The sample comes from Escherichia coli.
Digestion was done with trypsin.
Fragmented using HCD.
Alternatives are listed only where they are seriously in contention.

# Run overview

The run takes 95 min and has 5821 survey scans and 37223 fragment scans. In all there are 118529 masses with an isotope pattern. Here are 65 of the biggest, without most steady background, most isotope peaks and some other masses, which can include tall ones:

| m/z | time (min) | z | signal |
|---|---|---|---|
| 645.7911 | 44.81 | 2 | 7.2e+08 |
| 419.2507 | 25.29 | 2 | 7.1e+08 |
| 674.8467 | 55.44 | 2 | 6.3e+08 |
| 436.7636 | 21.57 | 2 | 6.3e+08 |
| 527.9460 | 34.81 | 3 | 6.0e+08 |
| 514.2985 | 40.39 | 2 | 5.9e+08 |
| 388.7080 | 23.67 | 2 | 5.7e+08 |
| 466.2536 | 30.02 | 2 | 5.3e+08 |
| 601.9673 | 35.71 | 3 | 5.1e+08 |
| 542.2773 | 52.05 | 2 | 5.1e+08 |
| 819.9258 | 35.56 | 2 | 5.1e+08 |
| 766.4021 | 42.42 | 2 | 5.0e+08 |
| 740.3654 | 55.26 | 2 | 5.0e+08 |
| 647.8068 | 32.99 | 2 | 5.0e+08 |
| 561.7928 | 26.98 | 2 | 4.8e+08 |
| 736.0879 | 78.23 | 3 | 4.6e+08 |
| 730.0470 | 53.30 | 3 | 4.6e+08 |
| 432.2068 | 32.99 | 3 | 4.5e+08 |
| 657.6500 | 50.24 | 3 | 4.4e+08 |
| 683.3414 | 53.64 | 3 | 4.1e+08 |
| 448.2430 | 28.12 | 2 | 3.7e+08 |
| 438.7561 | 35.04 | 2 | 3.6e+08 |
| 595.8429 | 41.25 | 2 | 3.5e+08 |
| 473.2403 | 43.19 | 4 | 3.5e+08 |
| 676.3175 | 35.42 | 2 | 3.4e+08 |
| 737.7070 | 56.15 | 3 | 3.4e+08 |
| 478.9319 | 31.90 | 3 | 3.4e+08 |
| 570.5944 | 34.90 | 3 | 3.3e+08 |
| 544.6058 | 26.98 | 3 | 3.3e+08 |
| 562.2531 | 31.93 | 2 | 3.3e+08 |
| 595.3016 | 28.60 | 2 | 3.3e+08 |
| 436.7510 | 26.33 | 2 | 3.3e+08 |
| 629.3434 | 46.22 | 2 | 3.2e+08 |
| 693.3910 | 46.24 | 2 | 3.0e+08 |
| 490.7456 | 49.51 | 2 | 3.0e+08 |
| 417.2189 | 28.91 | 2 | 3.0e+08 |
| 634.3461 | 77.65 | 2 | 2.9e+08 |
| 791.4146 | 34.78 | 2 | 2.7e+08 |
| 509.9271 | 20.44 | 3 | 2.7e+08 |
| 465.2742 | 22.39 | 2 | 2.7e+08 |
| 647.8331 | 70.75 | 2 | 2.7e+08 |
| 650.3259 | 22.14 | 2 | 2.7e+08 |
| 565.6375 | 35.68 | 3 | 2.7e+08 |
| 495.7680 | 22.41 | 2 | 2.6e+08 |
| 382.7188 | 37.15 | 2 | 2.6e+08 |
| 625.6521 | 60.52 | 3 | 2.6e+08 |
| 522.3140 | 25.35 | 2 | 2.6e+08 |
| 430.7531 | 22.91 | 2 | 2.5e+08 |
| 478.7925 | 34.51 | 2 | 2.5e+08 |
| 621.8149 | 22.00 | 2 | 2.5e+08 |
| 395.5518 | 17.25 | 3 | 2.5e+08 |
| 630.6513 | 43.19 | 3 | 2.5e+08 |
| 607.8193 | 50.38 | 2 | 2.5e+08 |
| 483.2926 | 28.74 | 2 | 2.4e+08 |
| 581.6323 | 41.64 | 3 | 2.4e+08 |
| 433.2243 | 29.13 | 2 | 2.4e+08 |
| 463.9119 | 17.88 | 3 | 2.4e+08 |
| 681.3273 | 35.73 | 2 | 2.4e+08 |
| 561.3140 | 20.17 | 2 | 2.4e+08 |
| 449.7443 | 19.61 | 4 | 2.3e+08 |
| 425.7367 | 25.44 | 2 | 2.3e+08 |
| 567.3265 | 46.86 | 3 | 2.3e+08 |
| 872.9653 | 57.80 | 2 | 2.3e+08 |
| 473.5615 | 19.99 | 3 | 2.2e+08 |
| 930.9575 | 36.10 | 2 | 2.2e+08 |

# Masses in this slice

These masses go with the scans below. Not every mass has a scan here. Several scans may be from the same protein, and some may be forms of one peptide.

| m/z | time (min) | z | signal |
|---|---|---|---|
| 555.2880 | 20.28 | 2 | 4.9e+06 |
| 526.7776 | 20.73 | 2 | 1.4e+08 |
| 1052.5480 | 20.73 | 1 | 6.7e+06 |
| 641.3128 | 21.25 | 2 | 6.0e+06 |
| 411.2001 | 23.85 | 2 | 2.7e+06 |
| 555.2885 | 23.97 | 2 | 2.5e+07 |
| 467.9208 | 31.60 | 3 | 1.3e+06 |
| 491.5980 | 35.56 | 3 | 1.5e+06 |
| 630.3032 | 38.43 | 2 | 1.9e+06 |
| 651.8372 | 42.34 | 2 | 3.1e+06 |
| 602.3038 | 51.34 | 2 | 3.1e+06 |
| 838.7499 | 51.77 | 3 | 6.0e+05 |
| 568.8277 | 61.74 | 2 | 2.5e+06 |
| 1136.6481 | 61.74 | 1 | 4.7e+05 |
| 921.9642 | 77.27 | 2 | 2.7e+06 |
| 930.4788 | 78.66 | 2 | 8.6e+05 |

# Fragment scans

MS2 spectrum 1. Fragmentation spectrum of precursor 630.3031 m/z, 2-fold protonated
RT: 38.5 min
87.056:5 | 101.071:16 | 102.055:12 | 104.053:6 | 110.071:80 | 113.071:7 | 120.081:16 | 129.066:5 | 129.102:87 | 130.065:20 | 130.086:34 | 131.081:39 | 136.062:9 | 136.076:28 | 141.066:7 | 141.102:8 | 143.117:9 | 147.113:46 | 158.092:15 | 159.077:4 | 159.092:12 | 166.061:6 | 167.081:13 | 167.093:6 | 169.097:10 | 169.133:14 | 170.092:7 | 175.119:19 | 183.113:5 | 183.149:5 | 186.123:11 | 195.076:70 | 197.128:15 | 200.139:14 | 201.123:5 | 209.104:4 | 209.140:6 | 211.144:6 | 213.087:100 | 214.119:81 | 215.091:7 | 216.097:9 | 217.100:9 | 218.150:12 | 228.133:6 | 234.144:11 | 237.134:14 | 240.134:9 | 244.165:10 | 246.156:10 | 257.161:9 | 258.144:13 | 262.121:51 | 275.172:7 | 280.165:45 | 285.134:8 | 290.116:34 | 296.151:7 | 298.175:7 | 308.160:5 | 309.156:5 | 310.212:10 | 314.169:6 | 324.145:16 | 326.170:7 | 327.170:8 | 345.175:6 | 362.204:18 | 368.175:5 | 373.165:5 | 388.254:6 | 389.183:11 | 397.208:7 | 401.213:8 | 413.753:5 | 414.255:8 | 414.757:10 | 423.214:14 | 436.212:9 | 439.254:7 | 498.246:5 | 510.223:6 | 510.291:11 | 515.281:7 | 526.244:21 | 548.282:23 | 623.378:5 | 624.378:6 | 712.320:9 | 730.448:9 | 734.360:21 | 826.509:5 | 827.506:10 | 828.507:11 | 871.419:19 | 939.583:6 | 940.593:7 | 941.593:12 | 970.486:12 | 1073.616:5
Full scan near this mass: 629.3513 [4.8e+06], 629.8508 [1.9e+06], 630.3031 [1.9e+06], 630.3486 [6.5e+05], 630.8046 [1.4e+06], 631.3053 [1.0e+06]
Candidates, best first:
#1 [Carbamidomethyl]-TMVHWWSQK	fairly high, 85%
From: Glycerol-3-phosphate transporter (glpT, P08194)
Ions assigned:
101.071	Imm-Q
104.053	Imm-M
110.071	Imm-H
129.102	y1-H2O
130.086	y1-NH3
131.081	a1
147.113	y1
159.077	b1
159.092	Imm-W
257.161	y2-H2O
258.144	y2-NH3
262.121	a2
275.172	y2
290.116	b2
345.175	y3-NH3
362.204	y3
368.175	int MVH
389.183	b3
423.214	int VHW
436.212	y6^2+
498.246	a4
510.223	int HWW
526.244	b4
548.282	y4
712.320	b5
734.360	y5
871.419	y6
970.486	y7

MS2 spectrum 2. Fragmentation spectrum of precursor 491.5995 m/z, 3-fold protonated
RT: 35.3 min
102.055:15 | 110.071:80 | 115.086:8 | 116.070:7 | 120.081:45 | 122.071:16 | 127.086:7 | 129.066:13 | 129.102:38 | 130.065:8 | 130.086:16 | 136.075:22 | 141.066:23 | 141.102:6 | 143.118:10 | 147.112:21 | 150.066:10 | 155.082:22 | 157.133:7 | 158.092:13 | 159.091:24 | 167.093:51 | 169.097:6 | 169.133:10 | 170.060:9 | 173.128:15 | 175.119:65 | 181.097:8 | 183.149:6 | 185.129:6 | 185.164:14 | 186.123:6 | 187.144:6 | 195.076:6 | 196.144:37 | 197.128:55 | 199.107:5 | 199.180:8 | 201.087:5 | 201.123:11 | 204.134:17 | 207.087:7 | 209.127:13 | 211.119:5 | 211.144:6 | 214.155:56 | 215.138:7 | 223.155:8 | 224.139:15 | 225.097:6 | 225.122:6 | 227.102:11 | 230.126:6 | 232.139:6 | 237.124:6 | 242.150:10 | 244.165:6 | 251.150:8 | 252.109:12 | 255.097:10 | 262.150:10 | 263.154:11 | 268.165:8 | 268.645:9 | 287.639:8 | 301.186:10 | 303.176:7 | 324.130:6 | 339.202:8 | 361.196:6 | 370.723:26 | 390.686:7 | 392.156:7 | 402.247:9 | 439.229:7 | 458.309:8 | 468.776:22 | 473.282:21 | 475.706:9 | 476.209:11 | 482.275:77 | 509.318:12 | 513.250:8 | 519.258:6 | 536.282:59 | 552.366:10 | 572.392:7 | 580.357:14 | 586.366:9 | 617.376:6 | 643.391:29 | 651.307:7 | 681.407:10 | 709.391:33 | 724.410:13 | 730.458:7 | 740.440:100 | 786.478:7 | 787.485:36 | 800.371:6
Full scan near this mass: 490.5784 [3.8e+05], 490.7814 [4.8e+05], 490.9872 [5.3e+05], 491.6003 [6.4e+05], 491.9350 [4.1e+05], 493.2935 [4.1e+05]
Candidates, best first:
#1 ARLPAAEIDPTYR	high, 99%
From: Glycerol-3-phosphate transporter (glpT, P08194)
Ions assigned:
102.055	Imm-E
136.075	Imm-Y
158.092	y1-NH3
175.119	y1
211.119	b2-NH3
268.645	y4^2+
439.229	y3
509.318	b5
519.258	y4-NH3
536.282	y4
580.357	b6
651.307	y5
681.407	a7
709.391	b7

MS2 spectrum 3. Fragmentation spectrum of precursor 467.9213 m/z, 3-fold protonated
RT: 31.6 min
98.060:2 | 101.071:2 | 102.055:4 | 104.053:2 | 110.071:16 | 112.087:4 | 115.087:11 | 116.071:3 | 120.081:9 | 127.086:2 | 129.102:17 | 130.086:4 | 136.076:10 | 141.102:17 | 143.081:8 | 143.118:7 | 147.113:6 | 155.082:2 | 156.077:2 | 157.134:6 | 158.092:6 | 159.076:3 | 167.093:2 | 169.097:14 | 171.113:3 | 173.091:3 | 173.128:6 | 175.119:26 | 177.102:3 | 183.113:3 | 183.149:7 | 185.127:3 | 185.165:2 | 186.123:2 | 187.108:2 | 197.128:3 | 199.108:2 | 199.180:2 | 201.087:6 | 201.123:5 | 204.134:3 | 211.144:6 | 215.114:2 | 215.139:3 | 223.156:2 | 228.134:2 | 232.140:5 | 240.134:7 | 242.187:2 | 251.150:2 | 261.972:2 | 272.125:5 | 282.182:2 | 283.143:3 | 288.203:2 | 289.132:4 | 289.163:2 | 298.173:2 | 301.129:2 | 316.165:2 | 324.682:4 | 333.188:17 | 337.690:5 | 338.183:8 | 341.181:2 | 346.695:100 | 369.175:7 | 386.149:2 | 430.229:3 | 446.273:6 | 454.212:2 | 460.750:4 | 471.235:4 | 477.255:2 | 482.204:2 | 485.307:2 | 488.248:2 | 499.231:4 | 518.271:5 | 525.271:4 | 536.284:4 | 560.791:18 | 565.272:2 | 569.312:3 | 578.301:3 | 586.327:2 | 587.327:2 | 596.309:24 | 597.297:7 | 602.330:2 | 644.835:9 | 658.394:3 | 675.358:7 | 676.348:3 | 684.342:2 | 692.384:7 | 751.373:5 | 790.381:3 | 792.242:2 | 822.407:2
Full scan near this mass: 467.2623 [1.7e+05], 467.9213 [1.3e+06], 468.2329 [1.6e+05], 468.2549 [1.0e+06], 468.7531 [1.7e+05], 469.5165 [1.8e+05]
Candidates, best first:
#1 LPAAEIDPTYRR	high, 99%
From: Glycerol-3-phosphate transporter (glpT, P08194)
Ions assigned:
102.055	Imm-E
112.087	Imm-R-NH3
115.087	int AA-CO
136.076	Imm-Y
141.102	int PA-CO
143.081	int AA
158.092	y1-NH3
169.097	int PA
171.113	int PT-CO
173.091	int AE-CO
175.119	y1
183.149	a2
199.108	int PT
201.087	int AE
211.144	b2
240.134	int PAA
272.125	int AAE
282.182	b3
289.163	y4-H2O^2+
337.690	y5-H2O^2+
338.183	y5-NH3^2+
346.695	y5^2+
369.175	int PAAE
430.229	y11^3+
460.750	y7^2+
477.255	y3-NH3
518.271	int PTYR
525.271	y8^2+
560.791	y9^2+
578.301	y4-NH3
596.309	y10^2+
644.835	y11^2+
675.358	y5-NH3
692.384	y5
790.381	y6-NH3

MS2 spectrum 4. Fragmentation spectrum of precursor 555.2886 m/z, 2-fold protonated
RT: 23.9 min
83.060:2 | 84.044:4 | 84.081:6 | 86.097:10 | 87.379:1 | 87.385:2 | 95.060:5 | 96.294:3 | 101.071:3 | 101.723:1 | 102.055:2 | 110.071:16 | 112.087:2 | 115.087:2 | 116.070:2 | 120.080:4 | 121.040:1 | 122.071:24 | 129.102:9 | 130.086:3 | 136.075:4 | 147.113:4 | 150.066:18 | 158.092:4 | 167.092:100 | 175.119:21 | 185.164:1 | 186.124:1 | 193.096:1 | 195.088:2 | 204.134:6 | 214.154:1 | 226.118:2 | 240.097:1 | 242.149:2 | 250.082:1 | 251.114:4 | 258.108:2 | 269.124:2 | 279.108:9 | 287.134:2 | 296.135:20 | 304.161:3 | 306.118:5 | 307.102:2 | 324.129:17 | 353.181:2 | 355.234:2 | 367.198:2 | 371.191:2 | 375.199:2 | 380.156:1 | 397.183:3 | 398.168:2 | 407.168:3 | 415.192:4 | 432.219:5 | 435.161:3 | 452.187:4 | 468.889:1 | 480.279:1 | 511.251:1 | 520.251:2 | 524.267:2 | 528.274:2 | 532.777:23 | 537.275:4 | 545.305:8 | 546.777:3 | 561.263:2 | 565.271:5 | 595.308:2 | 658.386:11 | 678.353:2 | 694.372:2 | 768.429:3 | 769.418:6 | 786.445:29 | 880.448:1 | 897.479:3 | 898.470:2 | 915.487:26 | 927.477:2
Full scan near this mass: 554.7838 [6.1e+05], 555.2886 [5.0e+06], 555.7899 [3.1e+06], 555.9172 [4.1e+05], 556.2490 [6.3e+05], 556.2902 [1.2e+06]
Candidates, best first:
#1 [Carbamidomethyl]-HEQLLQER	low, 60%
#2 H[Carbamidomethyl]EQLLQER	very low, 30%
The fragments leave the site open.
From: Glycerol-3-phosphate transporter (glpT, P08194)
Ions assigned for the first candidate:
84.044	Imm-E-H2O
86.097	Imm-L/I
101.071	Imm-Q
102.055	Imm-E
110.071	Imm-H
112.087	Imm-R-NH3
158.092	y1-NH3
167.092	a1
175.119	y1
195.088	b1
214.154	int QL-CO
240.097	int EQ-H2O
242.149	int QL
258.108	int EQ
287.134	y2-NH3
296.135	a2
304.161	y2
306.118	b2-H2O
324.129	b2
353.181	int EQL-H2O
355.234	int QLL
371.191	int EQL
415.192	y3-NH3
432.219	y3
435.161	b3-NH3
452.187	b3
528.274	y4-NH3
537.275	a4
545.305	y4
546.777	prec-NH3^2+
565.271	b4
658.386	y5
678.353	b5
768.429	y6-H2O
769.418	y6-NH3
786.445	y6
897.479	y7-H2O
915.487	y7

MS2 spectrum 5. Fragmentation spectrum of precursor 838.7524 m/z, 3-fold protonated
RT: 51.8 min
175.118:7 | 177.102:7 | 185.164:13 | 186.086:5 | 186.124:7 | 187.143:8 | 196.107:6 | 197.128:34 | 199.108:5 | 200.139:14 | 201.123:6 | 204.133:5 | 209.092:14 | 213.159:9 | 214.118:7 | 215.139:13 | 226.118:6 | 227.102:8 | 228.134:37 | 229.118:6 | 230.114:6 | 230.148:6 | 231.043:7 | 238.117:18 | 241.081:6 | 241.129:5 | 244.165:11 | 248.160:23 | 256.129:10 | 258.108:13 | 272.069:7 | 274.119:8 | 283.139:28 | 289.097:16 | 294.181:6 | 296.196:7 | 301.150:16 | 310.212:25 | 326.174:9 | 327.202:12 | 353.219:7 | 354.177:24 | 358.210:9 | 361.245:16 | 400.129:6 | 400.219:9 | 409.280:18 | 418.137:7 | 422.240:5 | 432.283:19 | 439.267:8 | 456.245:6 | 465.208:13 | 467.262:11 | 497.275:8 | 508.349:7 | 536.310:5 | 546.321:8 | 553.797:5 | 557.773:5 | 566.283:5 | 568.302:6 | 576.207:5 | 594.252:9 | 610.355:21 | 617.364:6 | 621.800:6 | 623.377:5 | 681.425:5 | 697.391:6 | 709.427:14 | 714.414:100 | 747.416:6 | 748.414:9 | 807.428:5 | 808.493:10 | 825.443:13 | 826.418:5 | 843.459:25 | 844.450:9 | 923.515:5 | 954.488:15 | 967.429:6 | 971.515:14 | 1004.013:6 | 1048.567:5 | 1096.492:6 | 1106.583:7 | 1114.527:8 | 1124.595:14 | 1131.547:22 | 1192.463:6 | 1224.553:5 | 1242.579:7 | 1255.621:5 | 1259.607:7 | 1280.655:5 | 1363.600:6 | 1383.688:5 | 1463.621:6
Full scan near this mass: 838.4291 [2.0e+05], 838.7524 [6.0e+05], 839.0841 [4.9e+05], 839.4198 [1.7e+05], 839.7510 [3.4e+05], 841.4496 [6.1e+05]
Candidates, best first:
#1 [Carbamidomethyl]-DKPVIVVDGSGMQC[Carbamidomethyl]QEPANALTK	low, 60%
#2 DK[Carbamidomethyl]PVIVVDGSGMQC[Carbamidomethyl]QEPANALTK	very low, 5%
The fragments leave the site open.
From: Uncharacterized protein YibN (yibN, P0AG29), if the peptide is right
Ions assigned for the first candidate:
185.164	int VI-CO
186.086	int AN
187.143	int LT-CO
197.128	int PV
199.108	int EP-CO
209.092	int EP-H2O
213.159	int VI
215.139	int LT
227.102	int EP
230.114	int QE-CO
230.148	y2-H2O
248.160	y2
258.108	int QE
283.139	b2-H2O
289.097	int QC[Carbamidomethyl]
301.150	b2
310.212	int PVI
354.177	int PANA
361.245	y3
400.129	int C[Carbamidomethyl]QE-H2O
400.219	int NALT
409.280	int PVIV
418.137	int C[Carbamidomethyl]QE
422.240	y8^2+
432.283	y4
467.262	int PANAL
497.275	b4
508.349	int PVIVV
546.321	y5
553.797	b11-H2O^2+
557.773	y10-NH3^2+
566.283	y10^2+
610.355	b5
617.364	y6
621.800	y11-NH3^2+
623.377	int PVIVVD
681.425	a6
697.391	y7-NH3
709.427	b6
714.414	y7
808.493	b7
825.443	y8-H2O
826.418	y8-NH3
843.459	y8
923.515	b8
954.488	y9-NH3
971.515	y9
1106.583	b11-H2O
1114.527	y10-NH3
1124.595	b11
1131.547	y10
1242.579	y11-NH3
1255.621	b12
1259.607	y11
1383.688	b13

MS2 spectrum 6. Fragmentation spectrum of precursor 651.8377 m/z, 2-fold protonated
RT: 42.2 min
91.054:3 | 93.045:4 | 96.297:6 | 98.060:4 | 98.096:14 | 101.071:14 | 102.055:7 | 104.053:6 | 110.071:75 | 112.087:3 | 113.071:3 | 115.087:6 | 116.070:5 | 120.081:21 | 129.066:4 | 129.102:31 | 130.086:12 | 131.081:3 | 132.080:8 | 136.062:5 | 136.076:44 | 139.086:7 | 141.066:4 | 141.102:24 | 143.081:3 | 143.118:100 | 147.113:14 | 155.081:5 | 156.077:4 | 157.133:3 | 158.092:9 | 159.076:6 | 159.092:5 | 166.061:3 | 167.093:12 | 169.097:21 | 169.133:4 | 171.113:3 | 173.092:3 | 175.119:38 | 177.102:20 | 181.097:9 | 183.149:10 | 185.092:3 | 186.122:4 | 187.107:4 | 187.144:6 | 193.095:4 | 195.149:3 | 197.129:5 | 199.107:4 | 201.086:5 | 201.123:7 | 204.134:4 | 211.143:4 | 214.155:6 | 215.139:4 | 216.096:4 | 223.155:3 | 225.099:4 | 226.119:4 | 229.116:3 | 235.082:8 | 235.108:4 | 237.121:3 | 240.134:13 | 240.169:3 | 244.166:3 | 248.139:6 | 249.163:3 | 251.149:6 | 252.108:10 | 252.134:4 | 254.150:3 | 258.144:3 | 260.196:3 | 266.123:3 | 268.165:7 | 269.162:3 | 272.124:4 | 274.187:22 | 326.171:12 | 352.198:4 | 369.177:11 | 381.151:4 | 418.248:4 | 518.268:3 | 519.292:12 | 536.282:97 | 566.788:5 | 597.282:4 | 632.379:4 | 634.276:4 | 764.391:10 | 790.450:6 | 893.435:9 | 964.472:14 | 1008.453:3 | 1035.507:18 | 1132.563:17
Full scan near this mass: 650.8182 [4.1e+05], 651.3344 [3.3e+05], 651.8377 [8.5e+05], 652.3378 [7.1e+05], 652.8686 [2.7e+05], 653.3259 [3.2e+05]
Candidates, best first:
#1 [Carbamidomethyl]-LPAAEIDPTYR	fairly high, 85%
From: Glycerol-3-phosphate transporter (glpT, P08194)
Ions assigned:
102.055	Imm-E
112.087	Imm-R-NH3
136.076	Imm-Y
143.118	a1
158.092	y1-NH3
171.113	b1
175.119	y1
240.134	int PAA
240.169	a2
268.165	b2
272.124	int AAE
326.171	int IDP
369.177	int PAAE
518.268	y4-H2O
536.282	y4
566.788	y10^2+
764.391	y6
893.435	y7
964.472	y8
1035.507	y9
1132.563	y10

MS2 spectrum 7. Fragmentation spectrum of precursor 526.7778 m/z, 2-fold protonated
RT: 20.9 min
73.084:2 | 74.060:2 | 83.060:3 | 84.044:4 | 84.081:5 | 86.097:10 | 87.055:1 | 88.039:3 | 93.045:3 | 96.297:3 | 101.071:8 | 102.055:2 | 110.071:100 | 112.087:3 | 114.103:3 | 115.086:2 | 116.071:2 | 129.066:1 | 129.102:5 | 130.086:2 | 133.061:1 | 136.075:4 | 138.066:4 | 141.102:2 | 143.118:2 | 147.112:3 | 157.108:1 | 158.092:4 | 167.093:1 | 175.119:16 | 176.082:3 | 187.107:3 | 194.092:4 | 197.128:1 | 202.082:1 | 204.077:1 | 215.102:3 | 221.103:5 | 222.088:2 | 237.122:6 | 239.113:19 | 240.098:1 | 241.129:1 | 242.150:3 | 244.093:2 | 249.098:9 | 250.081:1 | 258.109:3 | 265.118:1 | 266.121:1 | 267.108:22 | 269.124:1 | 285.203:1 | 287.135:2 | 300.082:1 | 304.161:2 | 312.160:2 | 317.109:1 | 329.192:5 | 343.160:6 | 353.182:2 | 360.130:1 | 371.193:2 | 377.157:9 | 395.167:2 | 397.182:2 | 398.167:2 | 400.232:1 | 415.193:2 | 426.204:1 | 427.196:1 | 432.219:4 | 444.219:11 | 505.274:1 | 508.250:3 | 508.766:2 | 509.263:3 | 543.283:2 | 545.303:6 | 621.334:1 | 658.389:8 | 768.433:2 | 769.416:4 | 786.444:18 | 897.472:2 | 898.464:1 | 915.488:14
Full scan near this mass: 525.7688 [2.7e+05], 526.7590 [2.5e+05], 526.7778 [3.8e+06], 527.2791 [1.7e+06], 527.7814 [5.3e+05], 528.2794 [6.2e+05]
Candidates, best first:
#1 HEQLLQER	high, 99%
From: Glycerol-3-phosphate transporter (glpT, P08194)
Ions assigned:
84.044	Imm-E-H2O
86.097	Imm-L/I
101.071	Imm-Q
102.055	Imm-E
110.071	Imm-H
112.087	Imm-R-NH3
157.108	y1-H2O
158.092	y1-NH3
175.119	y1
239.113	a2
240.098	int EQ-H2O
242.150	int QL
249.098	b2-H2O
258.109	int EQ
267.108	b2
287.135	y2-NH3
304.161	y2
353.182	int EQL-H2O
371.193	int EQL
377.157	b3-H2O
395.167	b3
415.193	y3-NH3
432.219	y3
508.250	b4
545.303	y4
621.334	b5
658.389	y5
768.433	y6-H2O
769.416	y6-NH3
786.444	y6
897.472	y7-H2O
898.464	y7-NH3
915.488	y7

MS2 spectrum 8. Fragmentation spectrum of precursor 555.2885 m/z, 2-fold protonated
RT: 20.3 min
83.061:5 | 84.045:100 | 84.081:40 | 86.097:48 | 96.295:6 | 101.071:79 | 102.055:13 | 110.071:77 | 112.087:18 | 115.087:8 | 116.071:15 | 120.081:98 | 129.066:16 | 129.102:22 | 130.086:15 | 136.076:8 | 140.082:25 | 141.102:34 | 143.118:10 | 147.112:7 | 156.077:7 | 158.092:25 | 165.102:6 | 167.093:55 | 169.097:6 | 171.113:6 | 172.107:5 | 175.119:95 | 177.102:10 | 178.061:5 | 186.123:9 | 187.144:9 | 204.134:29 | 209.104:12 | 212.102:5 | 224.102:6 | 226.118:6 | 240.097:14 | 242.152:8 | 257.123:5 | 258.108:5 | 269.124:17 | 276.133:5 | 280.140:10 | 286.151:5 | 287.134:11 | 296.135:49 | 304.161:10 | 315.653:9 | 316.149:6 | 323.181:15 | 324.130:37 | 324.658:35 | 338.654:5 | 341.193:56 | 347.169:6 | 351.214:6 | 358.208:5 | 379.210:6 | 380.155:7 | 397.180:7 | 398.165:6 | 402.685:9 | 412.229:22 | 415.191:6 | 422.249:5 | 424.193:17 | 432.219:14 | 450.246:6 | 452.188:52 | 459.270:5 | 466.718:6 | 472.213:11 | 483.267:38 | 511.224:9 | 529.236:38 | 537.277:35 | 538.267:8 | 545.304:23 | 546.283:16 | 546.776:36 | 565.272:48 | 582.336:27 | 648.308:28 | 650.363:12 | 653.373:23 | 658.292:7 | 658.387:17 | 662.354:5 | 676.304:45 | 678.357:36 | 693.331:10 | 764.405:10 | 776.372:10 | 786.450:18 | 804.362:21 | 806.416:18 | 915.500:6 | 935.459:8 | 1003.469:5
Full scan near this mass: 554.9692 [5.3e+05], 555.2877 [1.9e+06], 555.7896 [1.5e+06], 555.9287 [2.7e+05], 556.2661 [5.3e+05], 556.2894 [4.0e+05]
Candidates, best first:
#1 [Carbamidomethyl]-HEQLLQER	low, 40%
#2 H[Carbamidomethyl]EQLLQER	very low, 30%
The fragments leave the site open.
From: Glycerol-3-phosphate transporter (glpT, P08194), if the peptide is right
Ions assigned for the first candidate:
84.045	Imm-E-H2O
86.097	Imm-L/I
101.071	Imm-Q
102.055	Imm-E
110.071	Imm-H
112.087	Imm-R-NH3
158.092	y1-NH3
167.093	a1
175.119	y1
286.151	y2-H2O
287.134	y2-NH3
296.135	a2
304.161	y2
324.130	b2
415.191	y3-NH3
424.193	a3
432.219	y3
452.188	b3
537.277	a4
545.304	y4
546.283	prec-H2O^2+
546.776	prec-NH3^2+
565.272	b4
650.363	a5
658.387	y5
678.357	b5
786.450	y6
806.416	b6
935.459	b7

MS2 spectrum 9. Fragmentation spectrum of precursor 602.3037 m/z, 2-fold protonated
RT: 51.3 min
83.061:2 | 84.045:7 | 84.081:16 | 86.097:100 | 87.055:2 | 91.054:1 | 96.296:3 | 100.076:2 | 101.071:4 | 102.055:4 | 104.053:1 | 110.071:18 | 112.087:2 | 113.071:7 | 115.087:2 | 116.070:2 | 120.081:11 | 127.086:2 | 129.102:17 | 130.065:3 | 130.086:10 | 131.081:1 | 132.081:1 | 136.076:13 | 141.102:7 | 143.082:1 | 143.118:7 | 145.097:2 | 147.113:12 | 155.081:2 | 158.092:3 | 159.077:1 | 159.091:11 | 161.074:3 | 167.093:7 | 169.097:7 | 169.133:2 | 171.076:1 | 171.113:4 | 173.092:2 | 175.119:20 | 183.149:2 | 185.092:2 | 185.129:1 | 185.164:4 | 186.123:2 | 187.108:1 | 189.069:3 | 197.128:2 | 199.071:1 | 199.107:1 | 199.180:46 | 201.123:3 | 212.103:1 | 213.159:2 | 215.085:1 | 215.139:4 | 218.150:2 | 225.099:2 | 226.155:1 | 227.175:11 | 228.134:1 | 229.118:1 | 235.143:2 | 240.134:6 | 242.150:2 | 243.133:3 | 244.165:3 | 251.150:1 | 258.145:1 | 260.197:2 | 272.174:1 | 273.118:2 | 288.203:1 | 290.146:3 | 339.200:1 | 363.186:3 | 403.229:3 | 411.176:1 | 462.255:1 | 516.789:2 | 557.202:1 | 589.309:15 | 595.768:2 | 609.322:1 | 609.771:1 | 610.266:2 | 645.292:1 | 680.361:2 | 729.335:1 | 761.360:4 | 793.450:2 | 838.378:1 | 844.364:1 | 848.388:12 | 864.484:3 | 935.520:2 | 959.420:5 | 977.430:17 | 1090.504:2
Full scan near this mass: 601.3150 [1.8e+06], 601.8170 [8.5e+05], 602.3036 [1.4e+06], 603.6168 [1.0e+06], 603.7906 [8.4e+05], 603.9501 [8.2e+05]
Candidates, best first:
#1 LIESGDWLDR	high, 99%
From: Gamma-glutamylcyclotransferase family protein YtfP (ytfP, P0AE50)
Ions assigned:
84.045	Imm-E-H2O
86.097	Imm-L/I
102.055	Imm-E
112.087	Imm-R-NH3
158.092	y1-NH3
159.091	Imm-W
175.119	y1
199.180	a2
201.123	int LD-CO
215.139	int IE-CO
227.175	b2
229.118	int LD
243.133	int IE
273.118	y2-NH3
290.146	y2
403.229	y3
589.309	y4
761.360	y6
848.388	y7
959.420	y8-H2O
977.430	y8

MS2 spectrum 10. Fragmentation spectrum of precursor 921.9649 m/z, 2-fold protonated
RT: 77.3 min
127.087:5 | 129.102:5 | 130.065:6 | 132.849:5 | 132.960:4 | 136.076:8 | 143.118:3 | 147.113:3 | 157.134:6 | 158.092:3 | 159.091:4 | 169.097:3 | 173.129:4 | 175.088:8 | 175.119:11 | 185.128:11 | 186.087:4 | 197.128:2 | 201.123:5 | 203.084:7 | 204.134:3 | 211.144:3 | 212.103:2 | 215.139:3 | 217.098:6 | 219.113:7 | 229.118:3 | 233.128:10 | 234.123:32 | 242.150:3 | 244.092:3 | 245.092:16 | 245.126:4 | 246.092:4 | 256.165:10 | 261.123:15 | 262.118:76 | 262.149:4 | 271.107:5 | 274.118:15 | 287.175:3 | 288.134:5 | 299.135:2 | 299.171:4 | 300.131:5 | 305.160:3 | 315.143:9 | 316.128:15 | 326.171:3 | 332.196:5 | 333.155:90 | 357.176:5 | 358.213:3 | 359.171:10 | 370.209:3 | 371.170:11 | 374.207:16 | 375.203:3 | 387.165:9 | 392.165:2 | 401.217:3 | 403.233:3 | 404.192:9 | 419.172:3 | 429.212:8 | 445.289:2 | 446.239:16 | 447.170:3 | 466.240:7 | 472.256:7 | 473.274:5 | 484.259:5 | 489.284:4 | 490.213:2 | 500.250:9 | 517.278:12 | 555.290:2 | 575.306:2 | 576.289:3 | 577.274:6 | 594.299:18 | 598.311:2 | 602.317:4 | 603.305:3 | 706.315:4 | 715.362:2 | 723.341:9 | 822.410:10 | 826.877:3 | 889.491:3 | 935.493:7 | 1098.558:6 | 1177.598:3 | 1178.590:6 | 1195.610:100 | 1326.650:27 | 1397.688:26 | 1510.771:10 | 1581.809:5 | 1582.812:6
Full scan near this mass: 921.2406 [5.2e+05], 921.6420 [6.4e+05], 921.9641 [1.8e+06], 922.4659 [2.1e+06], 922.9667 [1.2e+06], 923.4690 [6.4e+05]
Candidates, best first:
#1 NFALAMPYLVEQGFSR	high, 99%
From: Glycerol-3-phosphate transporter (glpT, P08194)
Ions assigned:
136.076	Imm-Y
157.134	int AL-CO
158.092	y1-NH3
175.088	int AM-CO
175.119	y1
185.128	int AL
186.087	int QG
201.123	int VE-CO
203.084	int AM
219.113	int FA
229.118	int VE
233.128	int PY-CO
234.123	a2
245.092	b2-NH3
245.126	y2-NH3
256.165	int ALA
261.123	int PY
262.118	b2
262.149	y2
305.160	a3
315.143	b3-H2O
316.128	b3-NH3
332.196	int FAL
333.155	b3
357.176	int VEQ
374.207	int PYL
392.165	int MPY
403.233	int FALA
429.212	b4-NH3
446.239	b4
466.240	y4
473.274	int PYLV
489.284	a5
500.250	b5-NH3
517.278	b5
576.289	y5-H2O
577.274	y5-NH3
594.299	y5
598.311	y10^2+
602.317	int PYLVE
706.315	y6-NH3
723.341	y6
822.410	y7
935.493	y8
1098.558	y9
1177.598	y10-H2O
1178.590	y10-NH3
1195.610	y10
1326.650	y11
1397.688	y12
1510.771	y13
1581.809	y14
1582.812	y14 iso1

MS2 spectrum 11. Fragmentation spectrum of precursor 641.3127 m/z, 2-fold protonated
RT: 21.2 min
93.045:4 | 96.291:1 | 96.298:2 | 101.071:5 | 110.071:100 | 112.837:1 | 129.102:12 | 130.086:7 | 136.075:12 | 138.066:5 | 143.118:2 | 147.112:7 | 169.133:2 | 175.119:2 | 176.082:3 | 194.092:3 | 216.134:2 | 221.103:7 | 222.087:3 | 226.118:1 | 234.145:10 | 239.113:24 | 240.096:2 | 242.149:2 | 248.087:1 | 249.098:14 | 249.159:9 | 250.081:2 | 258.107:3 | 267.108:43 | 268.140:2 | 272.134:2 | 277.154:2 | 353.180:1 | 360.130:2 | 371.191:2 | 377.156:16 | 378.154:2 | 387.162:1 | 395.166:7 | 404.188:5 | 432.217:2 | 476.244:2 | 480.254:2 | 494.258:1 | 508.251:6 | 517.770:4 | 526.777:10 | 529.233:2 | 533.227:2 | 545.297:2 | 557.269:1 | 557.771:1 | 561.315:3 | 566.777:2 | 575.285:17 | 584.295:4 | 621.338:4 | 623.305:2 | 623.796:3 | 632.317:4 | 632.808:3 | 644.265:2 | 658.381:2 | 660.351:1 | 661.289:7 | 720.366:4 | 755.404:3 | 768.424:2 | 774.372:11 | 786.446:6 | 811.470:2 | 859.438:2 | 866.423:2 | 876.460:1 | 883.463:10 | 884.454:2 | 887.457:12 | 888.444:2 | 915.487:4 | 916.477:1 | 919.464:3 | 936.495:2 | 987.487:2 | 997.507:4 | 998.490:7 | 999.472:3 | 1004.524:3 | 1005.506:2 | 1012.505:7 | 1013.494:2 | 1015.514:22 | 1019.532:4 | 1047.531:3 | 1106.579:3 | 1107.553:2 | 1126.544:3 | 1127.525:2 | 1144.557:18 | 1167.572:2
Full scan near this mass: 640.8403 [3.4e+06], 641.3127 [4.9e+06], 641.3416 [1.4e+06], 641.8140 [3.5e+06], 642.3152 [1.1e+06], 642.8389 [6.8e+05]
Relative to scan 7, this peptide measures about 229.07 Da heavier. Recurring here: scan 7's b2, b3, b4 and b5. Shifted by that mass: that scan's y1 to 404.188 (y4 here), y2 to 533.227 (y5 here), y3 to 661.289 (y6 here), y4 to 774.372 (y7 here), y5 to 887.457 (y8 here).
Candidates, best first:
#1 HEQLLQERN[Deamidated]GG	high, 99%
From: Glycerol-3-phosphate transporter (glpT, P08194)
Ions assigned:
101.071	Imm-Q
110.071	Imm-H
239.113	a2
240.096	int EQ-H2O
242.149	int QL
248.087	y3
249.098	b2-H2O
258.107	int EQ
267.108	b2
272.134	int RN[Deamidated]
353.180	int EQL-H2O
371.191	int EQL
377.156	b3-H2O
387.162	y4-NH3
395.166	b3
404.188	y4
480.254	a4
508.251	b4
517.770	b8^2+
529.233	int QERN[Deamidated]
533.227	y5
566.777	b9-NH3^2+
575.285	b9^2+
621.338	b5
644.265	y6-NH3
661.289	y6
774.372	y7
887.457	y8
997.507	y9-H2O
998.490	y9-NH3
1015.514	y9
1126.544	y10-H2O
1127.525	y10-NH3
1144.557	y10

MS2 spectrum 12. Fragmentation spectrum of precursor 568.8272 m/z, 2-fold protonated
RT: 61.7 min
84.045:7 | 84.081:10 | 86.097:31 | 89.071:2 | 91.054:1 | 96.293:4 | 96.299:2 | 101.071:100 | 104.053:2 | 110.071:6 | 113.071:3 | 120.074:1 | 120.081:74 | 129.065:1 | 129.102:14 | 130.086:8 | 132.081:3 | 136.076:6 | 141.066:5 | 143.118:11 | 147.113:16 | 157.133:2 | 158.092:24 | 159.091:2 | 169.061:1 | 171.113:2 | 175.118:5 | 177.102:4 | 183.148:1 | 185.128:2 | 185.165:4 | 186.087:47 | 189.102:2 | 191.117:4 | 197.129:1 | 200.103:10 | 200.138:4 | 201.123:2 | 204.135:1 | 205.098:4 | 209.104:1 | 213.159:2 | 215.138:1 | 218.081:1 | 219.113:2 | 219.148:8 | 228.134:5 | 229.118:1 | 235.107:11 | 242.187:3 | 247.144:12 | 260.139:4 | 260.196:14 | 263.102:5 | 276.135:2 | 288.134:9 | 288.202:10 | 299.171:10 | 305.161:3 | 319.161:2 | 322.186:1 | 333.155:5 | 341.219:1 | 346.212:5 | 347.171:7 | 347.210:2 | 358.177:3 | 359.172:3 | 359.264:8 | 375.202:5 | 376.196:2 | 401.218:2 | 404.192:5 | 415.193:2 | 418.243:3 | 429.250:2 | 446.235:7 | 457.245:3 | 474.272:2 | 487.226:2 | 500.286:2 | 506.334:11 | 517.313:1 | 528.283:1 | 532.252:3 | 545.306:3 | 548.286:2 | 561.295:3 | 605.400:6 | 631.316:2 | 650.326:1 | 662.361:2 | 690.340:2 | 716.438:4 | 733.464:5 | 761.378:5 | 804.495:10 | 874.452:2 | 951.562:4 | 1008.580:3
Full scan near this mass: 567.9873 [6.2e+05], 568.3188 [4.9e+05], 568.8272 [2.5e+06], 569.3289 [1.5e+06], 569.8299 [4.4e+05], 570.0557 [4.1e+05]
Candidates, best first:
#1 [Carbamidomethyl]-AGFAQVFVLK	fairly high, 90%
From: Uncharacterized protein YibN (yibN, P0AG29)
Ions assigned:
84.045	Imm-Q-NH3
84.081	Imm-K-NH3
86.097	Imm-L/I
101.071	a1
120.081	Imm-F
129.065	b1
129.102	y1-H2O
130.086	y1-NH3
147.113	y1
158.092	a2
177.102	int GF-CO
185.165	int VL-CO
186.087	b2
191.117	int FA-CO
200.103	int AQ
200.138	int QV-CO
205.098	int GF
213.159	int VL
219.113	int FA
219.148	int VF-CO
228.134	int QV
242.187	y2-H2O
247.144	int VF
260.196	y2
276.135	int GFA
299.171	int AQV
305.161	a3
333.155	b3
346.212	int VFV
347.171	int FAQ
359.264	y3
375.202	int QVF
376.196	a4
404.192	b4
446.235	int FAQV
474.272	int QVFV
506.334	y4
532.252	b5
605.400	y5
631.316	b6
716.438	y6-NH3
733.464	y6
804.495	y7
951.562	y8
1008.580	y9

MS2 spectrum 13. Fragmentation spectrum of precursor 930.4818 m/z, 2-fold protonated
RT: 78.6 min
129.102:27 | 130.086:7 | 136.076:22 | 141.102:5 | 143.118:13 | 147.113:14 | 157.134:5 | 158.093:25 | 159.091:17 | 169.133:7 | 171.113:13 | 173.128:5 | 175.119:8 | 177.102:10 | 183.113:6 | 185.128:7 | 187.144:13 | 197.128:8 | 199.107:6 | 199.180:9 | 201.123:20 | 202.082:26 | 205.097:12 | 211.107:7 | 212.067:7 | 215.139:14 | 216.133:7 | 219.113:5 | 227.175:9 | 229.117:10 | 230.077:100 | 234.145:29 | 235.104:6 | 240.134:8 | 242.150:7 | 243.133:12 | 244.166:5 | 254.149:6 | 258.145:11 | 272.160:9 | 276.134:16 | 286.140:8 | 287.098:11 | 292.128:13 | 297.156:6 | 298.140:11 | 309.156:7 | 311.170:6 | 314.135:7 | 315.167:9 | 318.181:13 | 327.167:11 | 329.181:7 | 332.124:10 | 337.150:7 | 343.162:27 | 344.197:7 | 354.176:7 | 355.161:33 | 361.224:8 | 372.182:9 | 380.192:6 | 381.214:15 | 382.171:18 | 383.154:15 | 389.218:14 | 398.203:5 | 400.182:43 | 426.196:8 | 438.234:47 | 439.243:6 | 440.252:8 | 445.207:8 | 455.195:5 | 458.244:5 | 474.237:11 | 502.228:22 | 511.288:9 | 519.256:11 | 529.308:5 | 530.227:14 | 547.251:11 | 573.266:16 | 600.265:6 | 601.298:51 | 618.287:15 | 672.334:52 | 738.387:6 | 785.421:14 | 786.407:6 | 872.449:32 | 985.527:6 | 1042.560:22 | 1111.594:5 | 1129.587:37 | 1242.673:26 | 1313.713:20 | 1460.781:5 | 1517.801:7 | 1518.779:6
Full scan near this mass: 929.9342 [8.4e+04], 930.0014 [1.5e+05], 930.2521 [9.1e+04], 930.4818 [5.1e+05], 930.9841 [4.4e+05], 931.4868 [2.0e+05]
Candidates, best first:
#1 [Carbamidomethyl]-GDLGFALSGISIAYGFSK	low, 60%
#2 GD[Carbamidomethyl]LGFALSGISIAYGFSK	very low, 10%
The fragments leave the site open.
From: Glycerol-3-phosphate transporter (glpT, P08194), if the peptide is right
Ions assigned for the first candidate:
129.102	y1-H2O
130.086	y1-NH3
136.076	Imm-Y
143.118	int LG-CO
147.113	y1
157.134	int AL-CO
171.113	int LG
173.128	int LS-CO
177.102	int GF-CO
183.113	int LS-H2O
185.128	int AL
201.123	int LS
202.082	a2
205.097	int GF
212.067	b2-H2O
216.133	y2-H2O
219.113	int FA
229.117	int DL
230.077	b2
234.145	y2
240.134	int LSG-H2O
254.149	int ALS-H2O
258.145	int LSG
272.160	int ALS
276.134	int GFA
286.140	int DLG
292.128	int AYG
315.167	a3
318.181	int LGF
329.181	int ALSG
343.162	b3
381.214	y3
382.171	b4-H2O
389.218	int LGFA
400.182	b4
438.234	y4
455.195	int YGFS
519.256	a5
547.251	b5
601.298	y5
618.287	b6
672.334	y6
785.421	y7
872.449	y8
985.527	y9
1042.560	y10
1129.587	y11
1242.673	y12
1313.713	y13
1460.781	y14
1517.801	y15

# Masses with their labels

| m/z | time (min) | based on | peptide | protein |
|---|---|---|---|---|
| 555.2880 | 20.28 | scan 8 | [Carbamidomethyl]-HEQLLQER (only a guess) | glpT, if the peptide is right |
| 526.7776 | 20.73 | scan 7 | HEQLLQER | glpT |
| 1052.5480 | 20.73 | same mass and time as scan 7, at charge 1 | HEQLLQER | glpT |
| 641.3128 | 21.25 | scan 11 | HEQLLQERN[Deamidated]GG | glpT |
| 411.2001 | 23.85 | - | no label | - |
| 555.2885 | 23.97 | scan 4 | [Carbamidomethyl]-HEQLLQER (site uncertain) | glpT |
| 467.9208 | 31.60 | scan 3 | LPAAEIDPTYRR | glpT |
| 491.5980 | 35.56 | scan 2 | ARLPAAEIDPTYR | glpT |
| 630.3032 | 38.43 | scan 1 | [Carbamidomethyl]-TMVHWWSQK | glpT |
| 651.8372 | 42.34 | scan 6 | [Carbamidomethyl]-LPAAEIDPTYR | glpT |
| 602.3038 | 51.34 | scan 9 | LIESGDWLDR | ytfP |
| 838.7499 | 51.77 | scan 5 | [Carbamidomethyl]-DKPVIVVDGSGMQC[Carbamidomethyl]QEPANALTK (uncertain) | yibN, if the peptide is right |
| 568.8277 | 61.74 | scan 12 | [Carbamidomethyl]-AGFAQVFVLK | yibN |
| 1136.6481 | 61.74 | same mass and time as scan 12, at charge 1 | [Carbamidomethyl]-AGFAQVFVLK | yibN |
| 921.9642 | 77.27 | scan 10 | NFALAMPYLVEQGFSR | glpT |
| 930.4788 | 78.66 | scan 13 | [Carbamidomethyl]-GDLGFALSGISIAYGFSK (uncertain) | glpT, if the peptide is right |

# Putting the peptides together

- Scans 1, 2, 3, 4, 6, 7, 10 and 11: 7 peptides of Glycerol-3-phosphate transporter (glpT, P08194). These scans cover residues 12-25, 47-62, 144-152 and 442-452 of its 452 residues. Scans 8 and 13 may belong here too.